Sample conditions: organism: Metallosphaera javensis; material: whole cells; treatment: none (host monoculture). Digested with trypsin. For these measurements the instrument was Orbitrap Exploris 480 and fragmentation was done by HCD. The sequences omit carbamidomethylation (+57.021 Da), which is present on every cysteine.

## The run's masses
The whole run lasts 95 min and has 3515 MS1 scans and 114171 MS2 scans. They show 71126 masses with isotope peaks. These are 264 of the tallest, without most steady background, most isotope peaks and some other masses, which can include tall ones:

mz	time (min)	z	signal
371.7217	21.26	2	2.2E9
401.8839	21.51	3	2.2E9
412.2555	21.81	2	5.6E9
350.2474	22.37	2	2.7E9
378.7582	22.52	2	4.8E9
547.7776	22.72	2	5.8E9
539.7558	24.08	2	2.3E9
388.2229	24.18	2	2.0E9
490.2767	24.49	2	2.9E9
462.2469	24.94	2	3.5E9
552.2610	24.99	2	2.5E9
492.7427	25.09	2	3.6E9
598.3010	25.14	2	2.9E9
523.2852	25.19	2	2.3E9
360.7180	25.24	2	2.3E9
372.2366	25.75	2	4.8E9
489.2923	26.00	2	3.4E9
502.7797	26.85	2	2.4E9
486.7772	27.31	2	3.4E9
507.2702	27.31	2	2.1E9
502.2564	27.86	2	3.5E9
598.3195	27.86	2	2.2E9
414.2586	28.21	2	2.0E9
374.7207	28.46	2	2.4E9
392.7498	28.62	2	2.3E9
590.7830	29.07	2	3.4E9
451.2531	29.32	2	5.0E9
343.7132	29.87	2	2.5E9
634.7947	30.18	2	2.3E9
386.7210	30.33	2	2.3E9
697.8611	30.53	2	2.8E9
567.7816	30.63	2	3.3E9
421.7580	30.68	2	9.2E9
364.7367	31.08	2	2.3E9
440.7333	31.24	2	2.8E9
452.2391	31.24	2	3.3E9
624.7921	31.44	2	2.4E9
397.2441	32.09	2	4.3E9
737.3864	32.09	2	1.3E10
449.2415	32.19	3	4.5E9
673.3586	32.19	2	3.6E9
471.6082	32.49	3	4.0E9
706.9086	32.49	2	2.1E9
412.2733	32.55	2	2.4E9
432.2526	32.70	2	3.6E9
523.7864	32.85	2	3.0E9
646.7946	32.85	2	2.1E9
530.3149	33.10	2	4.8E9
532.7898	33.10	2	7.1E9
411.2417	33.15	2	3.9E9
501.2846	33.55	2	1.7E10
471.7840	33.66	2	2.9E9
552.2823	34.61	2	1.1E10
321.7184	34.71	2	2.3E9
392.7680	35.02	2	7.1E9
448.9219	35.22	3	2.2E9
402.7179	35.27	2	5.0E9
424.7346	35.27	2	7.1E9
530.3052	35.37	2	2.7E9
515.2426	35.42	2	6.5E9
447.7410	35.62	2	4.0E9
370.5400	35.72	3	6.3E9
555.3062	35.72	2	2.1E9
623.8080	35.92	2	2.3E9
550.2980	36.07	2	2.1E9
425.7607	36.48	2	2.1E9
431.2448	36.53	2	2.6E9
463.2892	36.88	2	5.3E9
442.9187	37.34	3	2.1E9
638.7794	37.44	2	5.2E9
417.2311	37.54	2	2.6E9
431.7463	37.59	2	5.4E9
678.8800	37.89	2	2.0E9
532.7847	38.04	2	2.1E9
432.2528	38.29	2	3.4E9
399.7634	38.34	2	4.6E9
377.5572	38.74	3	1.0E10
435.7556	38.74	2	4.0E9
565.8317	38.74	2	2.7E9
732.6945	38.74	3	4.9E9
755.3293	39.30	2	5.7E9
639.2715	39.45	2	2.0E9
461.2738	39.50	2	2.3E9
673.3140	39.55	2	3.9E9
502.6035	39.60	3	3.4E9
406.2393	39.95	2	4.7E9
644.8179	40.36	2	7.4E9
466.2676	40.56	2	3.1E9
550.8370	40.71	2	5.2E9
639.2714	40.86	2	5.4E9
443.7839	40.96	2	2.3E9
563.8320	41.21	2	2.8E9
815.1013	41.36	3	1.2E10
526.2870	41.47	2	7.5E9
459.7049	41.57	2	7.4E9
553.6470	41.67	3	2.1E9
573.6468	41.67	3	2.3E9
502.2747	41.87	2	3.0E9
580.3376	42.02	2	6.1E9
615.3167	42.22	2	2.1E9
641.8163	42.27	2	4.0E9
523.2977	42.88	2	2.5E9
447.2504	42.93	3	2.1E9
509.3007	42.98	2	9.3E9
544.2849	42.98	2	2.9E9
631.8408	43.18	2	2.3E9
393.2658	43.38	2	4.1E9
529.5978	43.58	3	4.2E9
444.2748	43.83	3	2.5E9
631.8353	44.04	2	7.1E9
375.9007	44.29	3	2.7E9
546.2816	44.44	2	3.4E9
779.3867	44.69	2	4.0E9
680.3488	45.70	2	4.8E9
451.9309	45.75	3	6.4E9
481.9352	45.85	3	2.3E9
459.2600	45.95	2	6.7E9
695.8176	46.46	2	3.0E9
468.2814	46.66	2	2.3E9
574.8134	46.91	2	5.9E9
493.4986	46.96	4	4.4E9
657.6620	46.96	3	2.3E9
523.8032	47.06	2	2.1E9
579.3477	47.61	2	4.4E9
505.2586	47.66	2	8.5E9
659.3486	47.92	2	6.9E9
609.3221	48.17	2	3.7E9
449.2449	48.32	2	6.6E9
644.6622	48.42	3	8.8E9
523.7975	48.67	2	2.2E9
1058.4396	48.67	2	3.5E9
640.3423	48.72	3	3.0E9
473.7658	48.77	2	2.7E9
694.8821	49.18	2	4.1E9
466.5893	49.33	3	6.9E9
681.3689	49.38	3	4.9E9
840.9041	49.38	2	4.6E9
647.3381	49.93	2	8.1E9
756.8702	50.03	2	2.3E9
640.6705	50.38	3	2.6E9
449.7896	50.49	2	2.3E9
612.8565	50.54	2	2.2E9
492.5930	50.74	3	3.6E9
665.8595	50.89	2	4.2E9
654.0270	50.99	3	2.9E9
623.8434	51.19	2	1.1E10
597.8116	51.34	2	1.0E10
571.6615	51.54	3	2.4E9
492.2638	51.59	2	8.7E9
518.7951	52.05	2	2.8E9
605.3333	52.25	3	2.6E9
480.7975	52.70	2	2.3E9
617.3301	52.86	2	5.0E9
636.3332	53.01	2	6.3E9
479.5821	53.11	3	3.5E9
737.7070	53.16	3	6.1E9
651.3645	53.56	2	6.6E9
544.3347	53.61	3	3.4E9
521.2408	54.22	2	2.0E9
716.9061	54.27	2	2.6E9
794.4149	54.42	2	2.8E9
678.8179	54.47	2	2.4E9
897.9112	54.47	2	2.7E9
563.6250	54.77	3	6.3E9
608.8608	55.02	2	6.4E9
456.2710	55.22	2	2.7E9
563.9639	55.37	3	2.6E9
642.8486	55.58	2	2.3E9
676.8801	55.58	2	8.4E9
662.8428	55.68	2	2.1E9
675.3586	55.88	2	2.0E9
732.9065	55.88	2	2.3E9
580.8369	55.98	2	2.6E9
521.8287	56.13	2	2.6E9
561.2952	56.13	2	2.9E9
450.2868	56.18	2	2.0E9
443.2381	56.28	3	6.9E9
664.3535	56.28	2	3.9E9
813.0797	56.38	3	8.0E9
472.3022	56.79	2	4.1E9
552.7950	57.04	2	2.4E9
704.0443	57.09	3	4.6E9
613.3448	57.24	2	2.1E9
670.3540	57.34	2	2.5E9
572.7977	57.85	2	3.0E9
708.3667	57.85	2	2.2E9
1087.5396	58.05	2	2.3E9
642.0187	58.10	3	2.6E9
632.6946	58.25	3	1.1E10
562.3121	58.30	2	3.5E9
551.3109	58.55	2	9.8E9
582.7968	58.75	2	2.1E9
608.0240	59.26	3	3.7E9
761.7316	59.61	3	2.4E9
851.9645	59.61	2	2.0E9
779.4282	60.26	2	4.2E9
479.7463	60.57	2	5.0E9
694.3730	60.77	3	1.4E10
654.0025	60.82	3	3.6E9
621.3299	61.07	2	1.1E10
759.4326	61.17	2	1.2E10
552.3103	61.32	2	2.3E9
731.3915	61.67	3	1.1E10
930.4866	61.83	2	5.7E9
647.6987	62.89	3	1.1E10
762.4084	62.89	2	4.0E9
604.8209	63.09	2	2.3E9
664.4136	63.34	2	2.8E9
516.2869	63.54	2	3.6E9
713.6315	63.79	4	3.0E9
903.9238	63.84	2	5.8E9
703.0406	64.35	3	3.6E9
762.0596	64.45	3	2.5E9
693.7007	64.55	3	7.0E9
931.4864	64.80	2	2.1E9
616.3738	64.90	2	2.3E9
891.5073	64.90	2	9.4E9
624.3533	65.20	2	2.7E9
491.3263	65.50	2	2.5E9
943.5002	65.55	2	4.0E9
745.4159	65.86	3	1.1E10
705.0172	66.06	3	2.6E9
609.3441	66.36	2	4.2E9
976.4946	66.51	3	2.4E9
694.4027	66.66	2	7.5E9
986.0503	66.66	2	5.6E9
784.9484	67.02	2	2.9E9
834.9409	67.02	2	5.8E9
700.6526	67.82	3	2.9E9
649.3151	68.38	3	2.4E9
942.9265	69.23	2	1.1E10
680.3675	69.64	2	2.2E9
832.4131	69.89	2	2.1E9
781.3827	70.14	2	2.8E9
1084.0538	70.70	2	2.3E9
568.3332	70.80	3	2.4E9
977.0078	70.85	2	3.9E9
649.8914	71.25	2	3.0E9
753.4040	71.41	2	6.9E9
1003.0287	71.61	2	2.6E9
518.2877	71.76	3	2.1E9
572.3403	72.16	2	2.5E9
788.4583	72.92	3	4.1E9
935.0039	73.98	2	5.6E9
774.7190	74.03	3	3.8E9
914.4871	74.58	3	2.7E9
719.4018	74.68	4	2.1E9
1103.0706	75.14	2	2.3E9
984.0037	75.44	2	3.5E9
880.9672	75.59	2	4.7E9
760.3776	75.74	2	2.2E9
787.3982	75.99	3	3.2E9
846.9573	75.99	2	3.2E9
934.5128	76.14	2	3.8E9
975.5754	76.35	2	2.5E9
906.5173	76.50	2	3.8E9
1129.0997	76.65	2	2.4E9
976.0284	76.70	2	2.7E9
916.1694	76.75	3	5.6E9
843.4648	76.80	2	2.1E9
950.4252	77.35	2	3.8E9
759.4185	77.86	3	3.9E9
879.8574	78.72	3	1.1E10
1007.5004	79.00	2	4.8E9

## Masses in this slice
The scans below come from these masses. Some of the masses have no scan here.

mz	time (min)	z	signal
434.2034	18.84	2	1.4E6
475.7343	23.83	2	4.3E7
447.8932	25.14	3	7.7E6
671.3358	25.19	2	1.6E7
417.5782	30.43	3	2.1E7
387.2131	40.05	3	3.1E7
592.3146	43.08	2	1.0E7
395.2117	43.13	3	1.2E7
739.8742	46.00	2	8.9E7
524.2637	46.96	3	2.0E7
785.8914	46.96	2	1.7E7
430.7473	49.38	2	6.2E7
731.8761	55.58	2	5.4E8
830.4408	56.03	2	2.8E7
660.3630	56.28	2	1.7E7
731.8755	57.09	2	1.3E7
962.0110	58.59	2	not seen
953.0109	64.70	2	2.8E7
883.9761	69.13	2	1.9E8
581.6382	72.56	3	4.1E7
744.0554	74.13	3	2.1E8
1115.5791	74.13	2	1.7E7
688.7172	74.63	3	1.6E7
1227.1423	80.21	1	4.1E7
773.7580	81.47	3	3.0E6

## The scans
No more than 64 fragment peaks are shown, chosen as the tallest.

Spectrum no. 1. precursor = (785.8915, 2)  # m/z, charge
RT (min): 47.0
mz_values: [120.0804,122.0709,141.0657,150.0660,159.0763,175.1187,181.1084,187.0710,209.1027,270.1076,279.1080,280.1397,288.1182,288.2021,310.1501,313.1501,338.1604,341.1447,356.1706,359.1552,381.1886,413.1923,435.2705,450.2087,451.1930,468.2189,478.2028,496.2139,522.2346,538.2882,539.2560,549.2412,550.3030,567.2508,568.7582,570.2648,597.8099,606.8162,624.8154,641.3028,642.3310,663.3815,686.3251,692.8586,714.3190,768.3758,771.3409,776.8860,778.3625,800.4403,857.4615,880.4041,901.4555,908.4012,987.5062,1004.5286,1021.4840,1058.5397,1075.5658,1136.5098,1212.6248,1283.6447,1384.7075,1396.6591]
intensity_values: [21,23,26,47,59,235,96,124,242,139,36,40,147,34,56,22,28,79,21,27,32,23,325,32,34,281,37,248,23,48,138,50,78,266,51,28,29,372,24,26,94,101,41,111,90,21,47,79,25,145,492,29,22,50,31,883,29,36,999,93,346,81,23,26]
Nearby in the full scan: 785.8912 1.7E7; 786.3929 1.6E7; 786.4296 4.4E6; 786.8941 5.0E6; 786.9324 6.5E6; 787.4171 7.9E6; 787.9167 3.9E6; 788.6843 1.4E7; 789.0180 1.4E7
Interpreted peaks: 175.1187 y1, 288.2021 y2, 435.2705 y3, 550.3030 y4, 663.3815 y5, 800.4403 y6, 857.4615 y7, 1004.5286 y8, 1075.5658 y9, 538.2882 y9^2+, 1212.6248 y10, 606.8162 y10^2+, 642.3310 y11^2+, 1384.7075 y12, 692.8586 y12^2+, 187.0710 b2, 288.1182 b3, 359.1552 b4, 496.2139 b5, 567.2508 b6, 714.3190 b7, 771.3409 b8, 908.4012 b9, 1021.4840 b10, 1136.5098 b11, 568.7582 b11^2+, 1396.6591 b13, 987.5062 y8-NH3, 1058.5397 y9-NH3, 597.8099 y10-H2O^2+, 270.1076 b3-H2O, 341.1447 b4-H2O, 478.2028 b5-H2O, 549.2412 b6-H2O, 159.0763 a2, 468.2189 a5, 539.2560 a6, 686.3251 a7, 880.4041 a9, 776.8860 parent-H2O^2+, 181.1084 AH-CO internal, 209.1027 AH internal, 280.1397 AHA internal, 310.1501 TAH internal, 356.1706 HAF internal, 381.1886 TAHA internal, 413.1923 HAFG internal, 120.0804 F immonium
Possible sequences:
1. GETAHAFGHLDFIR [99%]

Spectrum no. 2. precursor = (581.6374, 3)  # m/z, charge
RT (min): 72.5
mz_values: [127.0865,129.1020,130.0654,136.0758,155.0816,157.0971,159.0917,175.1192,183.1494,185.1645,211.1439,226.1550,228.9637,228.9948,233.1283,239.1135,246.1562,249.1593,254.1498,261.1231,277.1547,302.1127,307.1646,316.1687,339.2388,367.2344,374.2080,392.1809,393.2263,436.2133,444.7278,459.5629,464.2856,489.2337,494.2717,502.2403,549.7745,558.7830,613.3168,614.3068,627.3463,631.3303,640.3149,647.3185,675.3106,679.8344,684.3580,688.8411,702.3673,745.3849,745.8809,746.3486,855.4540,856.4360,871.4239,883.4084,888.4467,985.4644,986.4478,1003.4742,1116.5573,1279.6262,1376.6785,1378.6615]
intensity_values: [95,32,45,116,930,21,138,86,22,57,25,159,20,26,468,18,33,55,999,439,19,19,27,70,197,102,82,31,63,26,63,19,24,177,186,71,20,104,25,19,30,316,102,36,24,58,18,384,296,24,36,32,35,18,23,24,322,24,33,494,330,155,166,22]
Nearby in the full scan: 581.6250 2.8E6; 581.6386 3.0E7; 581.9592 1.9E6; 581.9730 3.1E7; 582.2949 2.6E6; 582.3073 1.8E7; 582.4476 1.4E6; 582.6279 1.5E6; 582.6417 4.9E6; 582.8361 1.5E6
Interpreted peaks: 175.1192 y1, 246.1562 y2, 393.2263 y3, 494.2717 y4, 631.3303 y5, 316.1687 y5^2+, 702.3673 y6, 888.4467 y7, 444.7278 y7^2+, 1003.4742 y8, 502.2403 y8^2+, 1116.5573 y9, 558.7830 y9^2+, 1279.6262 y10, 640.3149 y10^2+, 1376.6785 y11, 688.8411 y11^2+, 745.3849 y12^2+, 155.0816 b2, 254.1498 b3, 367.2344 b4, 464.2856 b5, 627.3463 b6, 855.4540 b8, 613.3168 y5-H2O, 614.3068 y5-NH3, 307.1646 y5-H2O^2+, 684.3580 y6-H2O, 871.4239 y7-NH3, 436.2133 y7-NH3^2+, 985.4644 y8-H2O, 986.4478 y8-NH3, 549.7745 y9-H2O^2+, 679.8344 y11-H2O^2+, 127.0865 a2, 226.1550 a3, 339.2388 a4, 129.1020 GV-CO internal, 157.0971 GV internal, 183.1494 IP-CO internal, 211.1439 IP internal, 233.1283 PY-CO internal, 239.1135 HT internal, 249.1593 YI-CO internal, 261.1231 PY internal, 277.1547 YI internal, 302.1127 DW internal, 374.2080 IPY internal, 392.1809 YID internal, 489.2337 PYID internal, 675.3106 PYIDW internal, 746.3486 PYIDWA internal, 136.0758 Y immonium, 159.0917 W immonium, 745.8809 y12^2+ iso1
Possible sequences:
1. PGVIPYIDWAHTFAR [99%]

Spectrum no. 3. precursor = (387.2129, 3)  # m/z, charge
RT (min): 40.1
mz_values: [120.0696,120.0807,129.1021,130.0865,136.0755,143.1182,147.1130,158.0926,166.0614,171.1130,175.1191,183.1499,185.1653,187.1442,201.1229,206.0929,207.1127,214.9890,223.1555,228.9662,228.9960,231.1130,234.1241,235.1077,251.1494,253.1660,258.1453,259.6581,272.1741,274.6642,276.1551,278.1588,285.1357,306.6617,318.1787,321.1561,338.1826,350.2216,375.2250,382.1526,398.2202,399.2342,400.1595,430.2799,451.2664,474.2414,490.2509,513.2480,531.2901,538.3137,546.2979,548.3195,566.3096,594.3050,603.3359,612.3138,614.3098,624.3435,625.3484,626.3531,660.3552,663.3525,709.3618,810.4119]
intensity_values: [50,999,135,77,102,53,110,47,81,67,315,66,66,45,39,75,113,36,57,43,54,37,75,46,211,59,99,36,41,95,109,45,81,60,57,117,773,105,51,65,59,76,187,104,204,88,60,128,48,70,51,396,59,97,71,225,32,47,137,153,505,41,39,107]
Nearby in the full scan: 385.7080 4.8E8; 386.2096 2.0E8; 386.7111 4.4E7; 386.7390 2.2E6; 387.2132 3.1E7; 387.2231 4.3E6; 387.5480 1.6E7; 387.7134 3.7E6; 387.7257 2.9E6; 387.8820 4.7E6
Interpreted peaks: 175.1191 y1, 338.1826 y2, 451.2664 y3, 548.3195 y4, 274.6642 y4^2+, 663.3525 y5, 810.4119 y6, 474.2414 y7^2+, 350.2216 b3, 612.3138 b5, 306.6617 b5^2+, 709.3618 b6, 158.0926 y1-NH3, 321.1561 y2-NH3, 531.2901 y4-NH3, 594.3050 b5-H2O, 185.1653 a2, 223.1555 LH-CO internal, 251.1494 LH internal, 285.1357 HF internal, 398.2202 LHF internal, 400.1595 HFD internal, 513.2480 LHFD internal, 120.0807 F immonium, 136.0755 Y immonium
Possible sequences:
1. VLHFDPIYR [99%]

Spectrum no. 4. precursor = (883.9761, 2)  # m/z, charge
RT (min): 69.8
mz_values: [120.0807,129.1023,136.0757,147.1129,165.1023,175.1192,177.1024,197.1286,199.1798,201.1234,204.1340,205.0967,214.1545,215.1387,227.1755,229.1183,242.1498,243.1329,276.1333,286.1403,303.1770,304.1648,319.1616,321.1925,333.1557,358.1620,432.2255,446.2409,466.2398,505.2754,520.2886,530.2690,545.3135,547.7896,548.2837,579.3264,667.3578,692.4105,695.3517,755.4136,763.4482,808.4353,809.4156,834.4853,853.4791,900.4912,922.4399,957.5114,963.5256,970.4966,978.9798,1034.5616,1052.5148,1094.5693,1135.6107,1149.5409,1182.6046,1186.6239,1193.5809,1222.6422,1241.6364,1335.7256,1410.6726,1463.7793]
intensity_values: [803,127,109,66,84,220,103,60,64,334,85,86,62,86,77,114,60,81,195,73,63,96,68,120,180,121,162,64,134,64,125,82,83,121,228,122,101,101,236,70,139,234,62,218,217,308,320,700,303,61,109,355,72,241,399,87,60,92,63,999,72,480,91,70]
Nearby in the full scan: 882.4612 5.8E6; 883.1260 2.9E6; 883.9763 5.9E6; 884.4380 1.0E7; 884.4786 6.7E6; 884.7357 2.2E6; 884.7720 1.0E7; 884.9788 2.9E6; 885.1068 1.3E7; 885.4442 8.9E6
Interpreted peaks: 175.1192 y1, 303.1770 y2, 466.2398 y3, 579.3264 y4, 692.4105 y5, 763.4482 y6, 834.4853 y7, 963.5256 y8, 1034.5616 y9, 1135.6107 y10, 1222.6422 y11, 1335.7256 y12, 1463.7793 y13, 304.1648 b3, 432.2255 b4, 545.3135 b5, 129.1023 a2, 177.1024 GF-CO internal, 199.1798 LL-CO internal, 201.1234 LS internal, 205.0967 GF internal, 214.1545 QL-CO internal, 227.1755 LL internal, 242.1498 QL internal, 276.1333 FQ internal, 333.1557 GFQ internal, 446.2409 GFQL internal, 120.0807 F immonium, 136.0757 Y immonium
Possible sequences:
1. VGFQLSTAEAALLYQR [99%]

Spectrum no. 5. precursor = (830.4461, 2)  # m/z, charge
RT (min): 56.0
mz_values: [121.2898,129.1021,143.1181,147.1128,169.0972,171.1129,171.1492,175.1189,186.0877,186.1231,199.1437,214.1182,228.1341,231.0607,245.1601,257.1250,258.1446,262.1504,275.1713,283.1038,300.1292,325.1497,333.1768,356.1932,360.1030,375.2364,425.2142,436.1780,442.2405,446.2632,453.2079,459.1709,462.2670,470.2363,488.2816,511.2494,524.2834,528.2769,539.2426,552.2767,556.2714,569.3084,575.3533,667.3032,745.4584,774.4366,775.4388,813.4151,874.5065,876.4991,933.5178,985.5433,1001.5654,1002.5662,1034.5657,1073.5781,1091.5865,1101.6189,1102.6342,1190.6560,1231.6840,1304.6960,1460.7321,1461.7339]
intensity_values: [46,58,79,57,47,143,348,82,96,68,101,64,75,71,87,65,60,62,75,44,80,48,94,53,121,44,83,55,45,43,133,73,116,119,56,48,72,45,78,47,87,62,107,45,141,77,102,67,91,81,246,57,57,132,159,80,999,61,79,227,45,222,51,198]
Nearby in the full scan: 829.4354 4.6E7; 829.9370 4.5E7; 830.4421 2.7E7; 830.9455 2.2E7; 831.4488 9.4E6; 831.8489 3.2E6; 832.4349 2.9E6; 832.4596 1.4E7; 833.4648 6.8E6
Interpreted peaks: 175.1189 y1, 262.1504 y2, 375.2364 y3, 462.2670 y4, 575.3533 y5, 745.4584 y7, 876.4991 y8, 933.5178 y9, 1034.5657 y10, 1091.5865 y11, 1190.6560 y12, 1304.6960 y13, 171.1129 b2, 228.1341 b3, 356.1932 b4, 470.2363 b5, 569.3084 b6, 1073.5781 y11-H2O, 453.2079 b5-NH3, 552.2767 b6-NH3, 143.1181 a2, 442.2405 a5, 186.0877 GQ internal, 186.1231 NV-CO internal, 214.1182 NV internal, 257.1250 AGQ internal, 258.1446 VGT internal, 300.1292 GQN internal
Possible sequences:
1. VAGQNVGTGMGILSLSR [99%]

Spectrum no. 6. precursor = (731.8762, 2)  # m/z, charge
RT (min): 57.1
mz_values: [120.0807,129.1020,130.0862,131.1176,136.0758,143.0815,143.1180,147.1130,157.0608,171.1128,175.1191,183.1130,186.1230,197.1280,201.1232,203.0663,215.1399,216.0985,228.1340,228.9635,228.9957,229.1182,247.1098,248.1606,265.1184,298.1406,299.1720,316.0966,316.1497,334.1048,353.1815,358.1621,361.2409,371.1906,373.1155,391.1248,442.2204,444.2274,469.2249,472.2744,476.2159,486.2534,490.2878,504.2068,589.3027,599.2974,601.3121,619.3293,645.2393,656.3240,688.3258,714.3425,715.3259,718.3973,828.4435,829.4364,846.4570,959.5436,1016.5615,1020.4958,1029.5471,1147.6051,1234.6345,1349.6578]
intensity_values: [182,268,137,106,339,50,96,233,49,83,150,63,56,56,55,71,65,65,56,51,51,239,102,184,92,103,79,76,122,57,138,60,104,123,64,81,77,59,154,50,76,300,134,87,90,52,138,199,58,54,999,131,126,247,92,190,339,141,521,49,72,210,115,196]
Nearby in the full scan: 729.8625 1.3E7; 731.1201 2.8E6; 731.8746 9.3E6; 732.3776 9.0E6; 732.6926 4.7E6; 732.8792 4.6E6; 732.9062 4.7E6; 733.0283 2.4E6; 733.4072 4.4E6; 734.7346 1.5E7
Interpreted peaks: 147.1130 y1, 248.1606 y2, 361.2409 y3, 490.2878 y4, 619.3293 y5, 718.3973 y6, 846.4570 y7, 959.5436 y8, 1016.5615 y9, 1147.6051 y10, 1234.6345 y11, 1349.6578 y12, 229.1182 b2, 316.1497 b3, 504.2068 b5, 129.1020 y1-H2O, 130.0862 y1-NH3, 472.2744 y4-H2O, 828.4435 y7-H2O, 829.4364 y7-NH3, 298.1406 b3-H2O, 201.1232 a2, 476.2159 a5, 143.1180 GI-CO internal, 171.1128 GI internal, 197.1280 LT-H2O internal, 203.0663 DS internal, 215.1399 LT internal, 228.1340 QV internal, 299.1720 GIQ internal, 316.0966 DSM-H2O internal, 334.1048 DSM internal, 358.1621 VEQ(deam) internal, 391.1248 DSMG internal
Possible sequences:
1. LDSMGIQVEQ(deam)LTK [99%]

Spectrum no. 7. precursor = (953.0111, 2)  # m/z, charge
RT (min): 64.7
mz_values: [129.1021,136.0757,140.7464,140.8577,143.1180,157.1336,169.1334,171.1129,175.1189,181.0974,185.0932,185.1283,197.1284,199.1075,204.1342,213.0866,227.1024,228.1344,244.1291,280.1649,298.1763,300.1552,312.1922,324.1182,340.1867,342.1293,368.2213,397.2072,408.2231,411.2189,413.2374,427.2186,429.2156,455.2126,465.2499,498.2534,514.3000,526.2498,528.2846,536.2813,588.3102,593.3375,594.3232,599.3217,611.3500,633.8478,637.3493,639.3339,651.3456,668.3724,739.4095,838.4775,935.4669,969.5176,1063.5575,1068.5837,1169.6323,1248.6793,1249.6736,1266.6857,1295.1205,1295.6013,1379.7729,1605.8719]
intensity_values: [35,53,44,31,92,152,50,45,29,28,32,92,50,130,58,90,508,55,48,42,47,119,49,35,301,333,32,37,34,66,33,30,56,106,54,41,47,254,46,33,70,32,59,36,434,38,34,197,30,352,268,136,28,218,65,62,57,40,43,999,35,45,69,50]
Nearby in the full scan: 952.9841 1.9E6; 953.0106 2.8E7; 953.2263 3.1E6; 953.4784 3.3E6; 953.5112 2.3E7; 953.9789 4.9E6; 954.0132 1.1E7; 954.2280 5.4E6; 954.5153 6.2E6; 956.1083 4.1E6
Interpreted peaks: 204.1342 y2, 514.3000 y5, 611.3500 y6, 668.3724 y7, 739.4095 y8, 838.4775 y9, 969.5176 y10, 1068.5837 y11, 1169.6323 y12, 1266.6857 y13, 633.8478 y13^2+, 1379.7729 y14, 1605.8719 y16, 185.1283 b2, 300.1552 b3, 397.2072 b4, 526.2498 b5, 639.3339 b6, 129.1021 y1-H2O, 594.3232 y6-NH3, 651.3456 y7-NH3, 1248.6793 y13-H2O, 157.1336 a2, 498.2534 a5, 143.1180 VA-CO internal, 171.1129 VA internal, 181.0974 PT-H2O internal, 185.0932 DP-CO internal, 199.1075 PT internal, 213.0866 DP internal, 227.1024 PE internal, 228.1344 VAG internal, 280.1649 PTV-H2O internal, 298.1763 PTV internal, 312.1922 LPT internal, 324.1182 DPE-H2O internal, 340.1867 PEL internal, 342.1293 DPE internal, 408.2231 PPNV internal, 429.2156 PTVM internal, 455.2126 IDPE internal, 528.2846 PTVMV internal, 599.3217 PTVMVA internal, 1249.6736 y13-H2O iso1
Possible sequences:
1. AIDPELPTVMVAGPPNVGK [99%]

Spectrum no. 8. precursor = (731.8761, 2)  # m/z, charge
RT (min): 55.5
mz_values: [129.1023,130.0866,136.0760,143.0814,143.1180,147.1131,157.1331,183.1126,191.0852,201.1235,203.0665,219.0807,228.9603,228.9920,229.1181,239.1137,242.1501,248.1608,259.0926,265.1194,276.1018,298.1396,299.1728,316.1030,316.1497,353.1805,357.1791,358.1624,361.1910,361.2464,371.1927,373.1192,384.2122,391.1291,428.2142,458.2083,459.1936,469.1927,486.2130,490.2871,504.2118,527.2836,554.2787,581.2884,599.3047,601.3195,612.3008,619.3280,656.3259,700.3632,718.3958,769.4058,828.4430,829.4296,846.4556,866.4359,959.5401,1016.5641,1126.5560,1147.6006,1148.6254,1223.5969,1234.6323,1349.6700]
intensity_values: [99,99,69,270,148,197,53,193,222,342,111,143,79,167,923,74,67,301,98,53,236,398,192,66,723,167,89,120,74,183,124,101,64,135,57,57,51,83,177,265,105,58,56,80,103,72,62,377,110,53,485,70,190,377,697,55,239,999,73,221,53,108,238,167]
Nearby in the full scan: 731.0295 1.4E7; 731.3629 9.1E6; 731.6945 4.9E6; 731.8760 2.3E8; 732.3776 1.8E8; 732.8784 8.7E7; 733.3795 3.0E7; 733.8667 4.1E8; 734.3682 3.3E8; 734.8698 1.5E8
The same precursor as scan 6, but 2 min earlier. The peaks in common include that scan's y5, y6, y7, y8, y9, y10, y11 and y12.
Interpreted peaks: 147.1131 y1, 248.1608 y2, 361.2464 y3, 490.2871 y4, 619.3280 y5, 718.3958 y6, 846.4556 y7, 959.5401 y8, 1016.5641 y9, 1147.6006 y10, 1234.6323 y11, 1349.6700 y12, 229.1181 b2, 316.1497 b3, 504.2118 b5, 129.1023 y1-H2O, 130.0866 y1-NH3, 601.3195 y5-H2O, 828.4430 y7-H2O, 829.4296 y7-NH3, 298.1396 b3-H2O, 201.1235 a2, 191.0852 SM-CO internal, 203.0665 DS internal, 219.0807 SM internal, 242.1501 IQ internal, 259.0926 EQ(deam) internal, 276.1018 SMG internal, 299.1728 GIQ internal, 357.1791 QVE internal, 358.1624 VEQ(deam) internal, 391.1291 DSMG internal
Possible sequences:
1. LDSMGIQVEQ(deam)LTK [99%]

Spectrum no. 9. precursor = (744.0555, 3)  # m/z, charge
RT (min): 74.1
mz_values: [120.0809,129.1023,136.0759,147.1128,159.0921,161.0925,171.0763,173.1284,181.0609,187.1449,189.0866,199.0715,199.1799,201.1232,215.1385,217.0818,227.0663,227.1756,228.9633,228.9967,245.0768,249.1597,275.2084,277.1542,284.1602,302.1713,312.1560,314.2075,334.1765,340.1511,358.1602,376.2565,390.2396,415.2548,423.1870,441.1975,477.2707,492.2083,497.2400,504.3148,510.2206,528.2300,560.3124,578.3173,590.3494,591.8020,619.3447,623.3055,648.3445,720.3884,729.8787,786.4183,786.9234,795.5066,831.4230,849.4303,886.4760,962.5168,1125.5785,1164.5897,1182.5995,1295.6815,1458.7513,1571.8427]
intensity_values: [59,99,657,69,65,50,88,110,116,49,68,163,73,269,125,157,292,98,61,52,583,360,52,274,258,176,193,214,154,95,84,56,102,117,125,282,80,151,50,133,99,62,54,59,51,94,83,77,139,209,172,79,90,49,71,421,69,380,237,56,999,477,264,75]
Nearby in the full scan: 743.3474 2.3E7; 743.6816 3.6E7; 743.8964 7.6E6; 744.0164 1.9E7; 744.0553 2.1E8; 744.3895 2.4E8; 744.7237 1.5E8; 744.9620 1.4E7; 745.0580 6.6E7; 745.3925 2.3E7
Interpreted peaks: nothing assigned
Possible sequences: no peptide assigned

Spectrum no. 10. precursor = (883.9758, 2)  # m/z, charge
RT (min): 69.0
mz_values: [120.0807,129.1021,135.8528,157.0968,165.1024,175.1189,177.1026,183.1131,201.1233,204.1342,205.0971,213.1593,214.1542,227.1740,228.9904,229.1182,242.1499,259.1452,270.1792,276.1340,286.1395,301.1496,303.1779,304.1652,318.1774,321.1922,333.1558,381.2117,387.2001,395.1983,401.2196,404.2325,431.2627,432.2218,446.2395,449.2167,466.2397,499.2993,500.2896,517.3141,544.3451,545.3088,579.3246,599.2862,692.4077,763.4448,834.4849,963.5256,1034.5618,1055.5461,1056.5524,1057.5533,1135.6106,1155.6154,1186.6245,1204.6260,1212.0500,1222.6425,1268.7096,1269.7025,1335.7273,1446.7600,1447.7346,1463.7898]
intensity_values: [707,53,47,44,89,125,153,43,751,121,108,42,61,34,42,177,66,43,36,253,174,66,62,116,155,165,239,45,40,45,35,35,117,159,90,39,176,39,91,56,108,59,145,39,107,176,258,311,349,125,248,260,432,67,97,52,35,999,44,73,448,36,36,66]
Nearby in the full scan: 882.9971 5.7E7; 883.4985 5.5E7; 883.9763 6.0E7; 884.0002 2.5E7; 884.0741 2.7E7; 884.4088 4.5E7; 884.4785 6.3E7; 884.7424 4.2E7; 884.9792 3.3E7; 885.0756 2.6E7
The same precursor as scan 4. Shared peaks include scan 4's y6, y7, y8, y9, y10, y11, y12 and y13.
Interpreted peaks: 175.1189 y1, 303.1779 y2, 466.2397 y3, 579.3246 y4, 692.4077 y5, 763.4448 y6, 834.4849 y7, 963.5256 y8, 1034.5618 y9, 1135.6106 y10, 1222.6425 y11, 1335.7273 y12, 1463.7898 y13, 157.0968 b2, 304.1652 b3, 432.2218 b4, 545.3088 b5, 449.2167 y3-NH3, 1204.6260 y11-H2O, 1446.7600 b14-H2O, 1447.7346 b14-NH3, 129.1021 a2, 404.2325 a4, 517.3141 a5, 177.1026 GF-CO internal, 183.1131 LS-H2O internal, 201.1233 LS internal, 205.0971 GF internal, 214.1542 QL-CO internal, 227.1740 LL internal, 242.1499 QL internal, 276.1340 FQ internal, 333.1558 GFQ internal, 446.2395 GFQL internal, 120.0807 F immonium
Possible sequences:
1. VGFQLSTAEAALLYQR [99%]

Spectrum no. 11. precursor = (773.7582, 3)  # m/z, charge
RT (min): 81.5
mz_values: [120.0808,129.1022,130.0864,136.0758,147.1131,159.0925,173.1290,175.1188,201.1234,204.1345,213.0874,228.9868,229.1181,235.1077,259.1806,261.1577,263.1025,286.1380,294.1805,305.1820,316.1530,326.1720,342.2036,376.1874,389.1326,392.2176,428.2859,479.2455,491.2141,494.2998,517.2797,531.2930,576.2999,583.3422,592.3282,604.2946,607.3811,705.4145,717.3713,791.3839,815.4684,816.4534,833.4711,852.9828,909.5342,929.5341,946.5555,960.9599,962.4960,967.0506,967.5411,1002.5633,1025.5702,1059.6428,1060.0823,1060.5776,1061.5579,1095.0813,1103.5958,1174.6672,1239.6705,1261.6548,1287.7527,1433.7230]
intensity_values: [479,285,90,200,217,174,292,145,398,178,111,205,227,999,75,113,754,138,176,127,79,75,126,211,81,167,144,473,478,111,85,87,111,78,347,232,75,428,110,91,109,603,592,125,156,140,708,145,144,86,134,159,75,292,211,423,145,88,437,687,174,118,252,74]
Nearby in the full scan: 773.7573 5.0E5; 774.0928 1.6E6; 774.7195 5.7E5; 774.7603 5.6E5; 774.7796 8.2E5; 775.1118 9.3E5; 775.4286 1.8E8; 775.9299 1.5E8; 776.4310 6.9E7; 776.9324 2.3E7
Interpreted peaks: 147.1131 y1, 294.1805 y2, 204.1345 y3^2+, 494.2998 y4, 607.3811 y5, 852.9828 y15^2+, 909.5342 y16^2+, 967.0506 y17^2+, 1002.5633 y18^2+, 1060.0823 y19^2+, 1103.5958 y20^2+, 201.1234 b2, 316.1530 b3, 129.1022 y1-H2O, 130.0864 y1-NH3, 1095.0813 y20-NH3^2+, 791.3839 b15-H2O^2+, 173.1290 a2, 389.1326 SDAD internal, 120.0808 F immonium, 1060.5776 y19^2+ iso1
Possible sequences:
1. ISDADINSIRDLANTILSLFK [99%]

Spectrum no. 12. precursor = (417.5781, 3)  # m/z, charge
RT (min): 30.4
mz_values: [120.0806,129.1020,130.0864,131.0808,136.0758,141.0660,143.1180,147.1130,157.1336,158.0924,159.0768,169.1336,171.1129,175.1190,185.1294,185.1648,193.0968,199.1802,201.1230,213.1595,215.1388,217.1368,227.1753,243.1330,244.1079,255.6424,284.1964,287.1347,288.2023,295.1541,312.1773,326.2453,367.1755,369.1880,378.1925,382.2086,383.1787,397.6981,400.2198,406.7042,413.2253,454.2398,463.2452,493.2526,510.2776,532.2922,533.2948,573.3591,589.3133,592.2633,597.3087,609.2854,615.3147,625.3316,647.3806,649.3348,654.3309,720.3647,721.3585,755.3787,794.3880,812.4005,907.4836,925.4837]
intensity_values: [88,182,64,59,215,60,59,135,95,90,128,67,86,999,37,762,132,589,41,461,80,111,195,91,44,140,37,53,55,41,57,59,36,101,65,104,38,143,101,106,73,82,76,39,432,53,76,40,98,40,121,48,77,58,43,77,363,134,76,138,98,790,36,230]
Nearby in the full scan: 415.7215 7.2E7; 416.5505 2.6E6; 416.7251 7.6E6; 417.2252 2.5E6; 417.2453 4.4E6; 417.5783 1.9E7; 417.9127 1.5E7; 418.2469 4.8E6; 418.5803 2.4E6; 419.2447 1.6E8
Interpreted peaks: 175.1190 y1, 312.1773 y2, 413.2253 y3, 510.2776 y4, 255.6424 y4^2+, 597.3087 y5, 654.3309 y6, 755.3787 y7, 378.1925 y7^2+, 812.4005 y8, 406.7042 y8^2+, 925.4837 y9, 463.2452 y9^2+, 213.1595 b2, 326.2453 b3, 158.0924 y1-NH3, 295.1541 y2-NH3, 493.2526 y4-NH3, 369.1880 y7-H2O^2+, 794.3880 y8-H2O, 397.6981 y8-H2O^2+, 454.2398 y9-H2O^2+, 185.1648 a2, 131.0808 GT-CO internal, 141.0660 GT-H2O internal, 143.1180 LG-CO internal, 159.0768 GT internal, 171.1129 LG internal, 199.1802 LI-CO internal, 227.1753 LI internal, 284.1964 ILG internal
Possible sequences:
1. VLILGTGSPTHR [99%]

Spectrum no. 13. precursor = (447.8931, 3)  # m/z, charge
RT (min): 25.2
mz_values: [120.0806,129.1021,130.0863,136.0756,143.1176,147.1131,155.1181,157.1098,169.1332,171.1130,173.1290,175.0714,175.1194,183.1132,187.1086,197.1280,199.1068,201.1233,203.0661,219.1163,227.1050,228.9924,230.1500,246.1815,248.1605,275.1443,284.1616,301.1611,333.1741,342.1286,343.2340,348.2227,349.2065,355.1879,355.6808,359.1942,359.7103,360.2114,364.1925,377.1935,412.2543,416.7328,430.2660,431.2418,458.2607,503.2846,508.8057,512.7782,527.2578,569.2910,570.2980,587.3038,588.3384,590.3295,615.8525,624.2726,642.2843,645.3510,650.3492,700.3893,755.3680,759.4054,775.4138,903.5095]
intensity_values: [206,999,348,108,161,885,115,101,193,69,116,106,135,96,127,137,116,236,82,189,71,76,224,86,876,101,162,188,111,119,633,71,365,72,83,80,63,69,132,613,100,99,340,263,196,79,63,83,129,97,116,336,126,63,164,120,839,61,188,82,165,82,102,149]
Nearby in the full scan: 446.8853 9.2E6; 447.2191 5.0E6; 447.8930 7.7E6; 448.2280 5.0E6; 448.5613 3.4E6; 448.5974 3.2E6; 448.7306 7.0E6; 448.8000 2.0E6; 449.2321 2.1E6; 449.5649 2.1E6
Interpreted peaks: 147.1131 y1, 246.1815 y2, 343.2340 y3, 458.2607 y4, 587.3038 y5, 700.3893 y6, 301.1611 b3, 527.2578 b5, 642.2843 b6, 755.3680 b7, 129.1021 y1-H2O, 130.0863 y1-NH3, 569.2910 y5-H2O, 624.2726 b6-H2O, 342.1286 PED internal
Possible sequences:
1. GSRPEDLEDPVK [99%]

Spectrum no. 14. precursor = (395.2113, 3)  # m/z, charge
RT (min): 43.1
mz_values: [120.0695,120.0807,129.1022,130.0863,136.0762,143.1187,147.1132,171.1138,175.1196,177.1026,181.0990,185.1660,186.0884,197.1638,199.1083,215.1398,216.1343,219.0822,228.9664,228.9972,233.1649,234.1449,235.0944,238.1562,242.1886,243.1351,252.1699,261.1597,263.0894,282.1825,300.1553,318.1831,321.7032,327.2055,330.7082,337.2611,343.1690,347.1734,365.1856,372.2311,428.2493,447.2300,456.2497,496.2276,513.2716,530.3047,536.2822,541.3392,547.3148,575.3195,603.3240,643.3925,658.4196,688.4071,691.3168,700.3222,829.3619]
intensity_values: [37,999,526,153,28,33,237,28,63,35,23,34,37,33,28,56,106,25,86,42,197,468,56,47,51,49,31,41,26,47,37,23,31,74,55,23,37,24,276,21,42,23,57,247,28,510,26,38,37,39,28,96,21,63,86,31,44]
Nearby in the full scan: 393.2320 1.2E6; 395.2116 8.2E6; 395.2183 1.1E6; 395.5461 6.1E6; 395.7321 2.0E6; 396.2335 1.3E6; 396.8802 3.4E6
Interpreted peaks: 147.1132 y1, 234.1449 y2, 365.1856 y3, 496.2276 y4, 700.3222 y6, 829.3619 y7, 242.1886 b2, 541.3392 b5, 688.4071 b6, 129.1022 y1-H2O, 130.0863 y1-NH3, 216.1343 y2-H2O, 347.1734 y3-H2O, 337.2611 b3-H2O, 215.1398 LE-CO internal, 219.0822 MS internal, 235.0944 MM-CO internal, 243.1351 LE internal, 263.0894 MM internal, 300.1553 LEG internal, 428.2493 KLEG internal, 120.0807 F immonium
Possible sequences:
1. LKLEGFMMSK [99%]

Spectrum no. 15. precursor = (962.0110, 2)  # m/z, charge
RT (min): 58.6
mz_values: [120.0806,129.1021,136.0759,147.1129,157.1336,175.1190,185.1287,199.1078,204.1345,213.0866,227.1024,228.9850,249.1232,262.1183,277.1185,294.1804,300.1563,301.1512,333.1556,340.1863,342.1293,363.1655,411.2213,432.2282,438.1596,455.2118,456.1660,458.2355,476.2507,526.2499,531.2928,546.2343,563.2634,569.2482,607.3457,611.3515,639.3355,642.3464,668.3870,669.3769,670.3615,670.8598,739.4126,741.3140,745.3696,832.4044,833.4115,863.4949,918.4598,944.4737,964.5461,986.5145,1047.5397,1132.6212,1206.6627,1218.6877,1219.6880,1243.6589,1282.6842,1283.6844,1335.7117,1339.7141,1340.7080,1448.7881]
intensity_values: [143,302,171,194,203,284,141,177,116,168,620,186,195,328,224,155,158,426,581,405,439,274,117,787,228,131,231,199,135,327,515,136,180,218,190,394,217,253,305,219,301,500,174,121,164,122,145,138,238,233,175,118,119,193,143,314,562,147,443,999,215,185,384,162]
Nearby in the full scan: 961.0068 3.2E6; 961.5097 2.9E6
Interpreted peaks: 147.1129 y1, 204.1345 y2, 611.3515 y6, 739.4126 y8, 1282.6842 y13, 185.1287 b2, 300.1563 b3, 526.2499 b5, 639.3355 b6, 129.1021 y1-H2O, 1218.6877 y13-CH4SO, 157.1336 a2, 1219.6880 y13-CH4SO iso1, 1283.6844 y13 iso1
Possible sequences:
1. AIDPELPTVM(ox)VAGPPNVGK as its M+2 isotope [90%]

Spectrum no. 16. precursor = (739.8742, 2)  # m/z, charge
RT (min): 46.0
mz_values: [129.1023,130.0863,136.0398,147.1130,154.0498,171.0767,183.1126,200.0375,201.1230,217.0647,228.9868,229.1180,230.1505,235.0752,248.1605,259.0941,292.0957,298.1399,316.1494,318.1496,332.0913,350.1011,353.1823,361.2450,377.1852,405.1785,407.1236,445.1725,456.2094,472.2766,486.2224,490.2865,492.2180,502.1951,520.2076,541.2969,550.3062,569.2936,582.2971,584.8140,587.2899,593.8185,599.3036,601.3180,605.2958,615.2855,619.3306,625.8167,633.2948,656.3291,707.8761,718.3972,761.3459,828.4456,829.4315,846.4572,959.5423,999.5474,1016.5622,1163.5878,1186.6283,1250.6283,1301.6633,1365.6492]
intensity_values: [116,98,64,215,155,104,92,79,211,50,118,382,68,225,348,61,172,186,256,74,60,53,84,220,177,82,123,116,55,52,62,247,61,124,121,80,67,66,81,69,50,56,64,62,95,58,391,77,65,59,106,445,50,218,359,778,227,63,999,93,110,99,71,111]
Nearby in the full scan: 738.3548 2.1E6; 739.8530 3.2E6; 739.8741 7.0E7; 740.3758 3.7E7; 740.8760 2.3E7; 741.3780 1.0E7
Compared with scan 6, this peptide measures about 16.00 Da heavier. Shared peaks include that scan's y2, y3, y4, y5, y6, y7, y8 and y9. Shifted by that mass: that scan's b5 to 520.2076, y10 to 1163.5878, y11 to 1250.6283, y12 to 1365.6492.
Interpreted peaks: 147.1130 y1, 248.1605 y2, 361.2450 y3, 490.2865 y4, 619.3306 y5, 718.3972 y6, 846.4572 y7, 959.5423 y8, 1016.5622 y9, 1163.5878 y10, 582.2971 y10^2+, 1250.6283 y11, 625.8167 y11^2+, 1365.6492 y12, 229.1180 b2, 316.1494 b3, 520.2076 b5, 633.2948 b6, 761.3459 b7, 129.1023 y1-H2O, 130.0863 y1-NH3, 230.1505 y2-H2O, 472.2766 y4-H2O, 601.3180 y5-H2O, 828.4456 y7-H2O, 829.4315 y7-NH3, 999.5474 y9-NH3, 550.3062 y10-CH4SO^2+, 1186.6283 y11-CH4SO, 593.8185 y11-CH4SO^2+, 1301.6633 y12-CH4SO, 298.1399 b3-H2O, 445.1725 b4-H2O, 456.2094 b5-CH4SO, 502.1951 b5-H2O, 569.2936 b6-CH4SO, 615.2855 b6-H2O, 201.1230 a2, 605.2958 a6, 707.8761 parent-CH4SO^2+, 217.0647 SM(ox)-H2O internal, 235.0752 SM(ox) internal, 259.0941 EQ(deam) internal, 292.0957 SM(ox)G internal, 318.1496 M(ox)GI internal, 332.0913 DSM(ox)-H2O internal, 350.1011 DSM(ox) internal, 405.1785 SM(ox)GI internal, 407.1236 DSM(ox)G internal, 486.2224 QVEQ(deam) internal
Possible sequences:
1. LDSM(ox)GIQVEQ(deam)LTK [99%]

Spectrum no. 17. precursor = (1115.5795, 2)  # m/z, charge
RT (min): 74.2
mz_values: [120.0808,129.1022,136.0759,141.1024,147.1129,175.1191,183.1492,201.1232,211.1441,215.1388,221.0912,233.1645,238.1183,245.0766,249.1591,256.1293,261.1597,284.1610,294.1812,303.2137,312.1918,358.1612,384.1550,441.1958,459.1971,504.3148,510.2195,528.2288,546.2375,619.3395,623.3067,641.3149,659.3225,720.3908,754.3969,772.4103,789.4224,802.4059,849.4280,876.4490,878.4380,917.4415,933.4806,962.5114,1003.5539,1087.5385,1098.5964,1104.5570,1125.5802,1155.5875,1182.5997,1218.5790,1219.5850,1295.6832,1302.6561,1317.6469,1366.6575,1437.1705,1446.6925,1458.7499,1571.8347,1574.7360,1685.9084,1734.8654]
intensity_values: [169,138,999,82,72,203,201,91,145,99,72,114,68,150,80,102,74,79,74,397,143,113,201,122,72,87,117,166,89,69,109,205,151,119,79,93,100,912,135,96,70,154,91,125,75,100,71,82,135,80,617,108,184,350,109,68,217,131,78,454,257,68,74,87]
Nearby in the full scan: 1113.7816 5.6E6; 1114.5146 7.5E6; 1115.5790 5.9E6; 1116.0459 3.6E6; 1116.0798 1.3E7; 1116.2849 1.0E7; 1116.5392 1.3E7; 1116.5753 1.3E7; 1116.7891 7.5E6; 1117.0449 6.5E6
Interpreted peaks: nothing assigned
Possible sequences: unknown

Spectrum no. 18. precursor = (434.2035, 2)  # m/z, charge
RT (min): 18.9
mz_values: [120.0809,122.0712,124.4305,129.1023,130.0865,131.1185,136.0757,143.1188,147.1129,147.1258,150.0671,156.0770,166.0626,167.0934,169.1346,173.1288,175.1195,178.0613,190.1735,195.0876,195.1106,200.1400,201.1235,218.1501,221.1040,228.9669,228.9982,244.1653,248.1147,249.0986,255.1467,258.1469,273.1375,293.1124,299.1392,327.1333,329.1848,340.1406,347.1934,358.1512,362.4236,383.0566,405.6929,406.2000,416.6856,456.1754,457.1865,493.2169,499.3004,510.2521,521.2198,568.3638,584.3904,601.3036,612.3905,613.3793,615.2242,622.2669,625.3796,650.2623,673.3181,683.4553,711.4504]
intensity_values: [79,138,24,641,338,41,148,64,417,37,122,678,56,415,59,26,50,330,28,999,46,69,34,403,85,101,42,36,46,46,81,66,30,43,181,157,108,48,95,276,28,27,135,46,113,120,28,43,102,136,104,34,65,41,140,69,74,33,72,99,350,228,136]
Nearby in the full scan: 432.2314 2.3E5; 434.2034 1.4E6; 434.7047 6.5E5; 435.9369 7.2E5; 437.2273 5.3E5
Interpreted peaks: 147.1129 y1, 218.1501 y2, 347.1934 y3, 510.2521 y4, 673.3181 y5, 405.6929 y6^2+, 195.0876 b2, 358.1512 b3, 521.2198 b4, 650.2623 b5, 129.1023 y1-H2O, 130.0865 y1-NH3, 200.1400 y2-H2O, 201.1235 y2-NH3, 329.1848 y3-H2O, 340.1406 b3-H2O, 167.0934 a2, 493.2169 a4, 622.2669 a5, 293.1124 YE internal, 299.1392 YY-CO internal, 327.1333 YY internal, 456.1754 YYE internal, 136.0757 Y immonium
Possible sequences:
1. GHYYEAK [99%]

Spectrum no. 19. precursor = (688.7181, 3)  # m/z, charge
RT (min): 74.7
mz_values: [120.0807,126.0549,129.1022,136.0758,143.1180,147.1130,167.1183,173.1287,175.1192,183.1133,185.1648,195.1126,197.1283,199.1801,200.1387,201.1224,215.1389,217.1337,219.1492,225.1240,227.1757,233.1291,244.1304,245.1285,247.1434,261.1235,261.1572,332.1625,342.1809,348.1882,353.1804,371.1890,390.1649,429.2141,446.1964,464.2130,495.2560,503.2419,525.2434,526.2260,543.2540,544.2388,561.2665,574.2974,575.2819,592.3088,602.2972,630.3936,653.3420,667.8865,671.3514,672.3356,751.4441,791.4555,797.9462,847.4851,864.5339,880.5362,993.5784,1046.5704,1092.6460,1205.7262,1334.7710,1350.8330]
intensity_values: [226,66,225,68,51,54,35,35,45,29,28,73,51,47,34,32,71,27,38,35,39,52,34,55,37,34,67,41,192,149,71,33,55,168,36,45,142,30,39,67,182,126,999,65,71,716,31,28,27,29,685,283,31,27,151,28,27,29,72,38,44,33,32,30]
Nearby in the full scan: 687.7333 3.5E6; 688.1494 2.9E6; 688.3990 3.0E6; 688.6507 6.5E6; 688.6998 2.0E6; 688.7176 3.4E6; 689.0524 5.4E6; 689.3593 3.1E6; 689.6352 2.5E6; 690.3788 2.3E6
Interpreted peaks: 175.1192 y1, 751.4441 y6, 864.5339 y7, 993.5784 y8, 1092.6460 y9, 1205.7262 y10, 1334.7710 y11, 667.8865 y11^2+, 797.9462 y13^2+, 847.4851 y14^2+, 371.1890 b3, 225.1240 b2-H2O, 353.1804 b3-H2O, 215.1389 a2, 136.0758 Y immonium
Possible sequences:
1. ELQVPYELVELTVK(me)YAR [35%]

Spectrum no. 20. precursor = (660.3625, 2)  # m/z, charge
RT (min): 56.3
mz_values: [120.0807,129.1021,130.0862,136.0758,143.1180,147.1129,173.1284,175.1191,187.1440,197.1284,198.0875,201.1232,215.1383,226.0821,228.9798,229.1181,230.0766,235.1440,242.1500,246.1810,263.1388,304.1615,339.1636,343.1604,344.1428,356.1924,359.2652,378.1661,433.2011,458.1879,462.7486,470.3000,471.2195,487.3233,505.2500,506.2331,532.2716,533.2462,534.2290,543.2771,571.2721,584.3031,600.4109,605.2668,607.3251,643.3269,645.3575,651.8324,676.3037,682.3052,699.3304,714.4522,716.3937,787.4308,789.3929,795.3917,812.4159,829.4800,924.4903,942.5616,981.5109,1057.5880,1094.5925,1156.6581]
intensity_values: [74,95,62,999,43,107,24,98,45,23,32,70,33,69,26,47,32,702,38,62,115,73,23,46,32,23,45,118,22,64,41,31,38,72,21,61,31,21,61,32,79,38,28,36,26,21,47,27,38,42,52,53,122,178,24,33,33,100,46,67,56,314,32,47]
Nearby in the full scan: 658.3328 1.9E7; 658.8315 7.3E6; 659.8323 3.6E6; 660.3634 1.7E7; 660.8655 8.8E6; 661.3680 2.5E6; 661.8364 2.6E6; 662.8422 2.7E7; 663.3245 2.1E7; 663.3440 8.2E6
Interpreted peaks: 147.1129 y1, 246.1810 y2, 359.2652 y3, 487.3233 y4, 600.4109 y5, 714.4522 y6, 829.4800 y7, 942.5616 y8, 1057.5880 y9, 1156.6581 y10, 263.1388 b2, 378.1661 b3, 129.1021 y1-H2O, 130.0862 y1-NH3, 470.3000 y4-NH3, 235.1440 a2, 201.1232 DL-CO internal, 229.1181 DL internal, 230.0766 DN internal, 242.1500 IQ internal, 343.1604 LDN internal, 344.1428 DLD internal, 356.1924 NIQ internal, 458.1879 DLDN internal, 471.2195 DNIQ internal, 136.0758 Y immonium
Possible sequences:
1. YVDLDNIQIVK [99%]

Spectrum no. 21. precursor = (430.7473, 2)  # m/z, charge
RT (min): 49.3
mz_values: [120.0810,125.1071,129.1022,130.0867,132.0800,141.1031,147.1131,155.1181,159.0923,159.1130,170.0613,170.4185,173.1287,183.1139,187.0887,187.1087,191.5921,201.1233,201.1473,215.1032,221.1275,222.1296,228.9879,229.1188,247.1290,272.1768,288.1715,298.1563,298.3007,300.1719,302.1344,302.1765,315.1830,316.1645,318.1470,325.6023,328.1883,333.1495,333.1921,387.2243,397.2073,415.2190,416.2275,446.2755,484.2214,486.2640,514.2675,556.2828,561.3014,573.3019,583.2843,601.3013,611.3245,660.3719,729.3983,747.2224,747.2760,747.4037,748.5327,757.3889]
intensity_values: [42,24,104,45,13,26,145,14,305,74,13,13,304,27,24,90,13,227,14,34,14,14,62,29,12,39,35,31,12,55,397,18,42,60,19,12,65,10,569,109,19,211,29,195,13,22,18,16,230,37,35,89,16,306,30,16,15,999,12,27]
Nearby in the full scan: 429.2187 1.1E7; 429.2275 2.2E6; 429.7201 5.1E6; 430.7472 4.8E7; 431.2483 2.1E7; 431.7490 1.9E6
Interpreted peaks: 147.1131 y1, 333.1921 y2, 446.2755 y3, 561.3014 y4, 660.3719 y5, 747.4037 y6, 201.1233 b2, 415.2190 b4, 129.1022 y1-H2O, 130.0867 y1-NH3, 315.1830 y2-H2O, 316.1645 y2-NH3, 729.3983 y6-H2O, 183.1139 b2-H2O, 397.2073 b4-H2O, 173.1287 a2, 387.2243 a4, 159.1130 SV-CO internal, 187.1087 SV internal, 215.1032 VD internal, 229.1188 DL internal, 272.1768 LW-CO internal, 300.1719 LW internal, 302.1344 SVD internal, 328.1883 VDL internal, 514.2675 VDLW internal, 159.0923 W immonium
Possible sequences:
1. ISVDLWK [98%]

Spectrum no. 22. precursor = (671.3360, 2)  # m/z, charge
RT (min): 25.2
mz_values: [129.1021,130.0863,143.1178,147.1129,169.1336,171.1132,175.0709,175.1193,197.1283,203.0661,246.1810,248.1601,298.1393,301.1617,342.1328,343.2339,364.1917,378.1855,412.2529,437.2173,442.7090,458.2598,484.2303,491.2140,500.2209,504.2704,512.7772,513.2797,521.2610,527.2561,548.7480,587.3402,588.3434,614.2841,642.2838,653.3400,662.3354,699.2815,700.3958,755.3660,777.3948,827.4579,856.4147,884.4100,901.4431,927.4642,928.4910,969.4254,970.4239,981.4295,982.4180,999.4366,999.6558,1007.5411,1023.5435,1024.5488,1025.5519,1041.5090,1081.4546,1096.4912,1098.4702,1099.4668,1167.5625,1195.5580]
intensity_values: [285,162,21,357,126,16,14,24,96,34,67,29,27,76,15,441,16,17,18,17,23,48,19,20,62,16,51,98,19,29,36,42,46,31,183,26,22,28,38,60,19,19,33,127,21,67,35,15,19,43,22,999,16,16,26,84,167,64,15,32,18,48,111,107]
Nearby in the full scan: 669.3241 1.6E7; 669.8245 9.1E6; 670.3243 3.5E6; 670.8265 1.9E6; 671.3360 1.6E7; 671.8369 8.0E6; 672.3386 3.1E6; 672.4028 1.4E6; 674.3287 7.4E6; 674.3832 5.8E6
Same neutral mass as scan 13, in a different charge state and at about the same time. Recurring here: scan 13's b3, b5, b6, b7, y1, y2, y3 and y4.
Interpreted peaks: 147.1129 y1, 246.1810 y2, 343.2339 y3, 458.2598 y4, 1041.5090 y9, 521.2610 y9^2+, 301.1617 b3, 527.2561 b5, 642.2838 b6, 755.3660 b7, 378.1855 b7^2+, 884.4100 b8, 442.7090 b8^2+, 999.4366 b9, 500.2209 b9^2+, 1096.4912 b10, 548.7480 b10^2+, 1195.5580 b11, 129.1021 y1-H2O, 130.0863 y1-NH3, 981.4295 b9-H2O, 982.4180 b9-NH3, 491.2140 b9-H2O^2+, 856.4147 a8, 1167.5625 a11, 662.3354 parent-H2O^2+, 169.1336 PV-CO internal, 197.1283 PV internal, 699.2815 PEDLED internal
Possible sequences:
1. GSRPEDLEDPVK [99%]

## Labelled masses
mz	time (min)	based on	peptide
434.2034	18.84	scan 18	GHYYEAK
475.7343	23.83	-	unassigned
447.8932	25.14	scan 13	GSRPEDLEDPVK
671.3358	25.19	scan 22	GSRPEDLEDPVK
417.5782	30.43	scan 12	VLILGTGSPTHR
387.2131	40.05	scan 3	VLHFDPIYR
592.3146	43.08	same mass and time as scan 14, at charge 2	LKLEGFMMSK
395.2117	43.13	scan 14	LKLEGFMMSK
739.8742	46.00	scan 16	LDSM(ox)GIQVEQ(deam)LTK
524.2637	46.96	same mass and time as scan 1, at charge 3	GETAHAFGHLDFIR
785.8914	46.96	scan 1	GETAHAFGHLDFIR
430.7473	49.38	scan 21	ISVDLWK
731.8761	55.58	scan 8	LDSMGIQVEQ(deam)LTK
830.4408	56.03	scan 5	VAGQNVGTGMGILSLSR
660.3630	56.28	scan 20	YVDLDNIQIVK
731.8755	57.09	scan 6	LDSMGIQVEQ(deam)LTK
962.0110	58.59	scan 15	AIDPELPTVM(ox)VAGPPNVGK as its M+2 isotope
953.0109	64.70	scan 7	AIDPELPTVMVAGPPNVGK
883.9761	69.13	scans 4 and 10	VGFQLSTAEAALLYQR
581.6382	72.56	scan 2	PGVIPYIDWAHTFAR
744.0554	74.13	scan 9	unassigned
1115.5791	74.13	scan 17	unassigned
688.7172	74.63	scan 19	ELQVPYELVELTVK(me)YAR (only a guess)
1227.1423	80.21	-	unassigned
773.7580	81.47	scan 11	ISDADINSIRDLANTILSLFK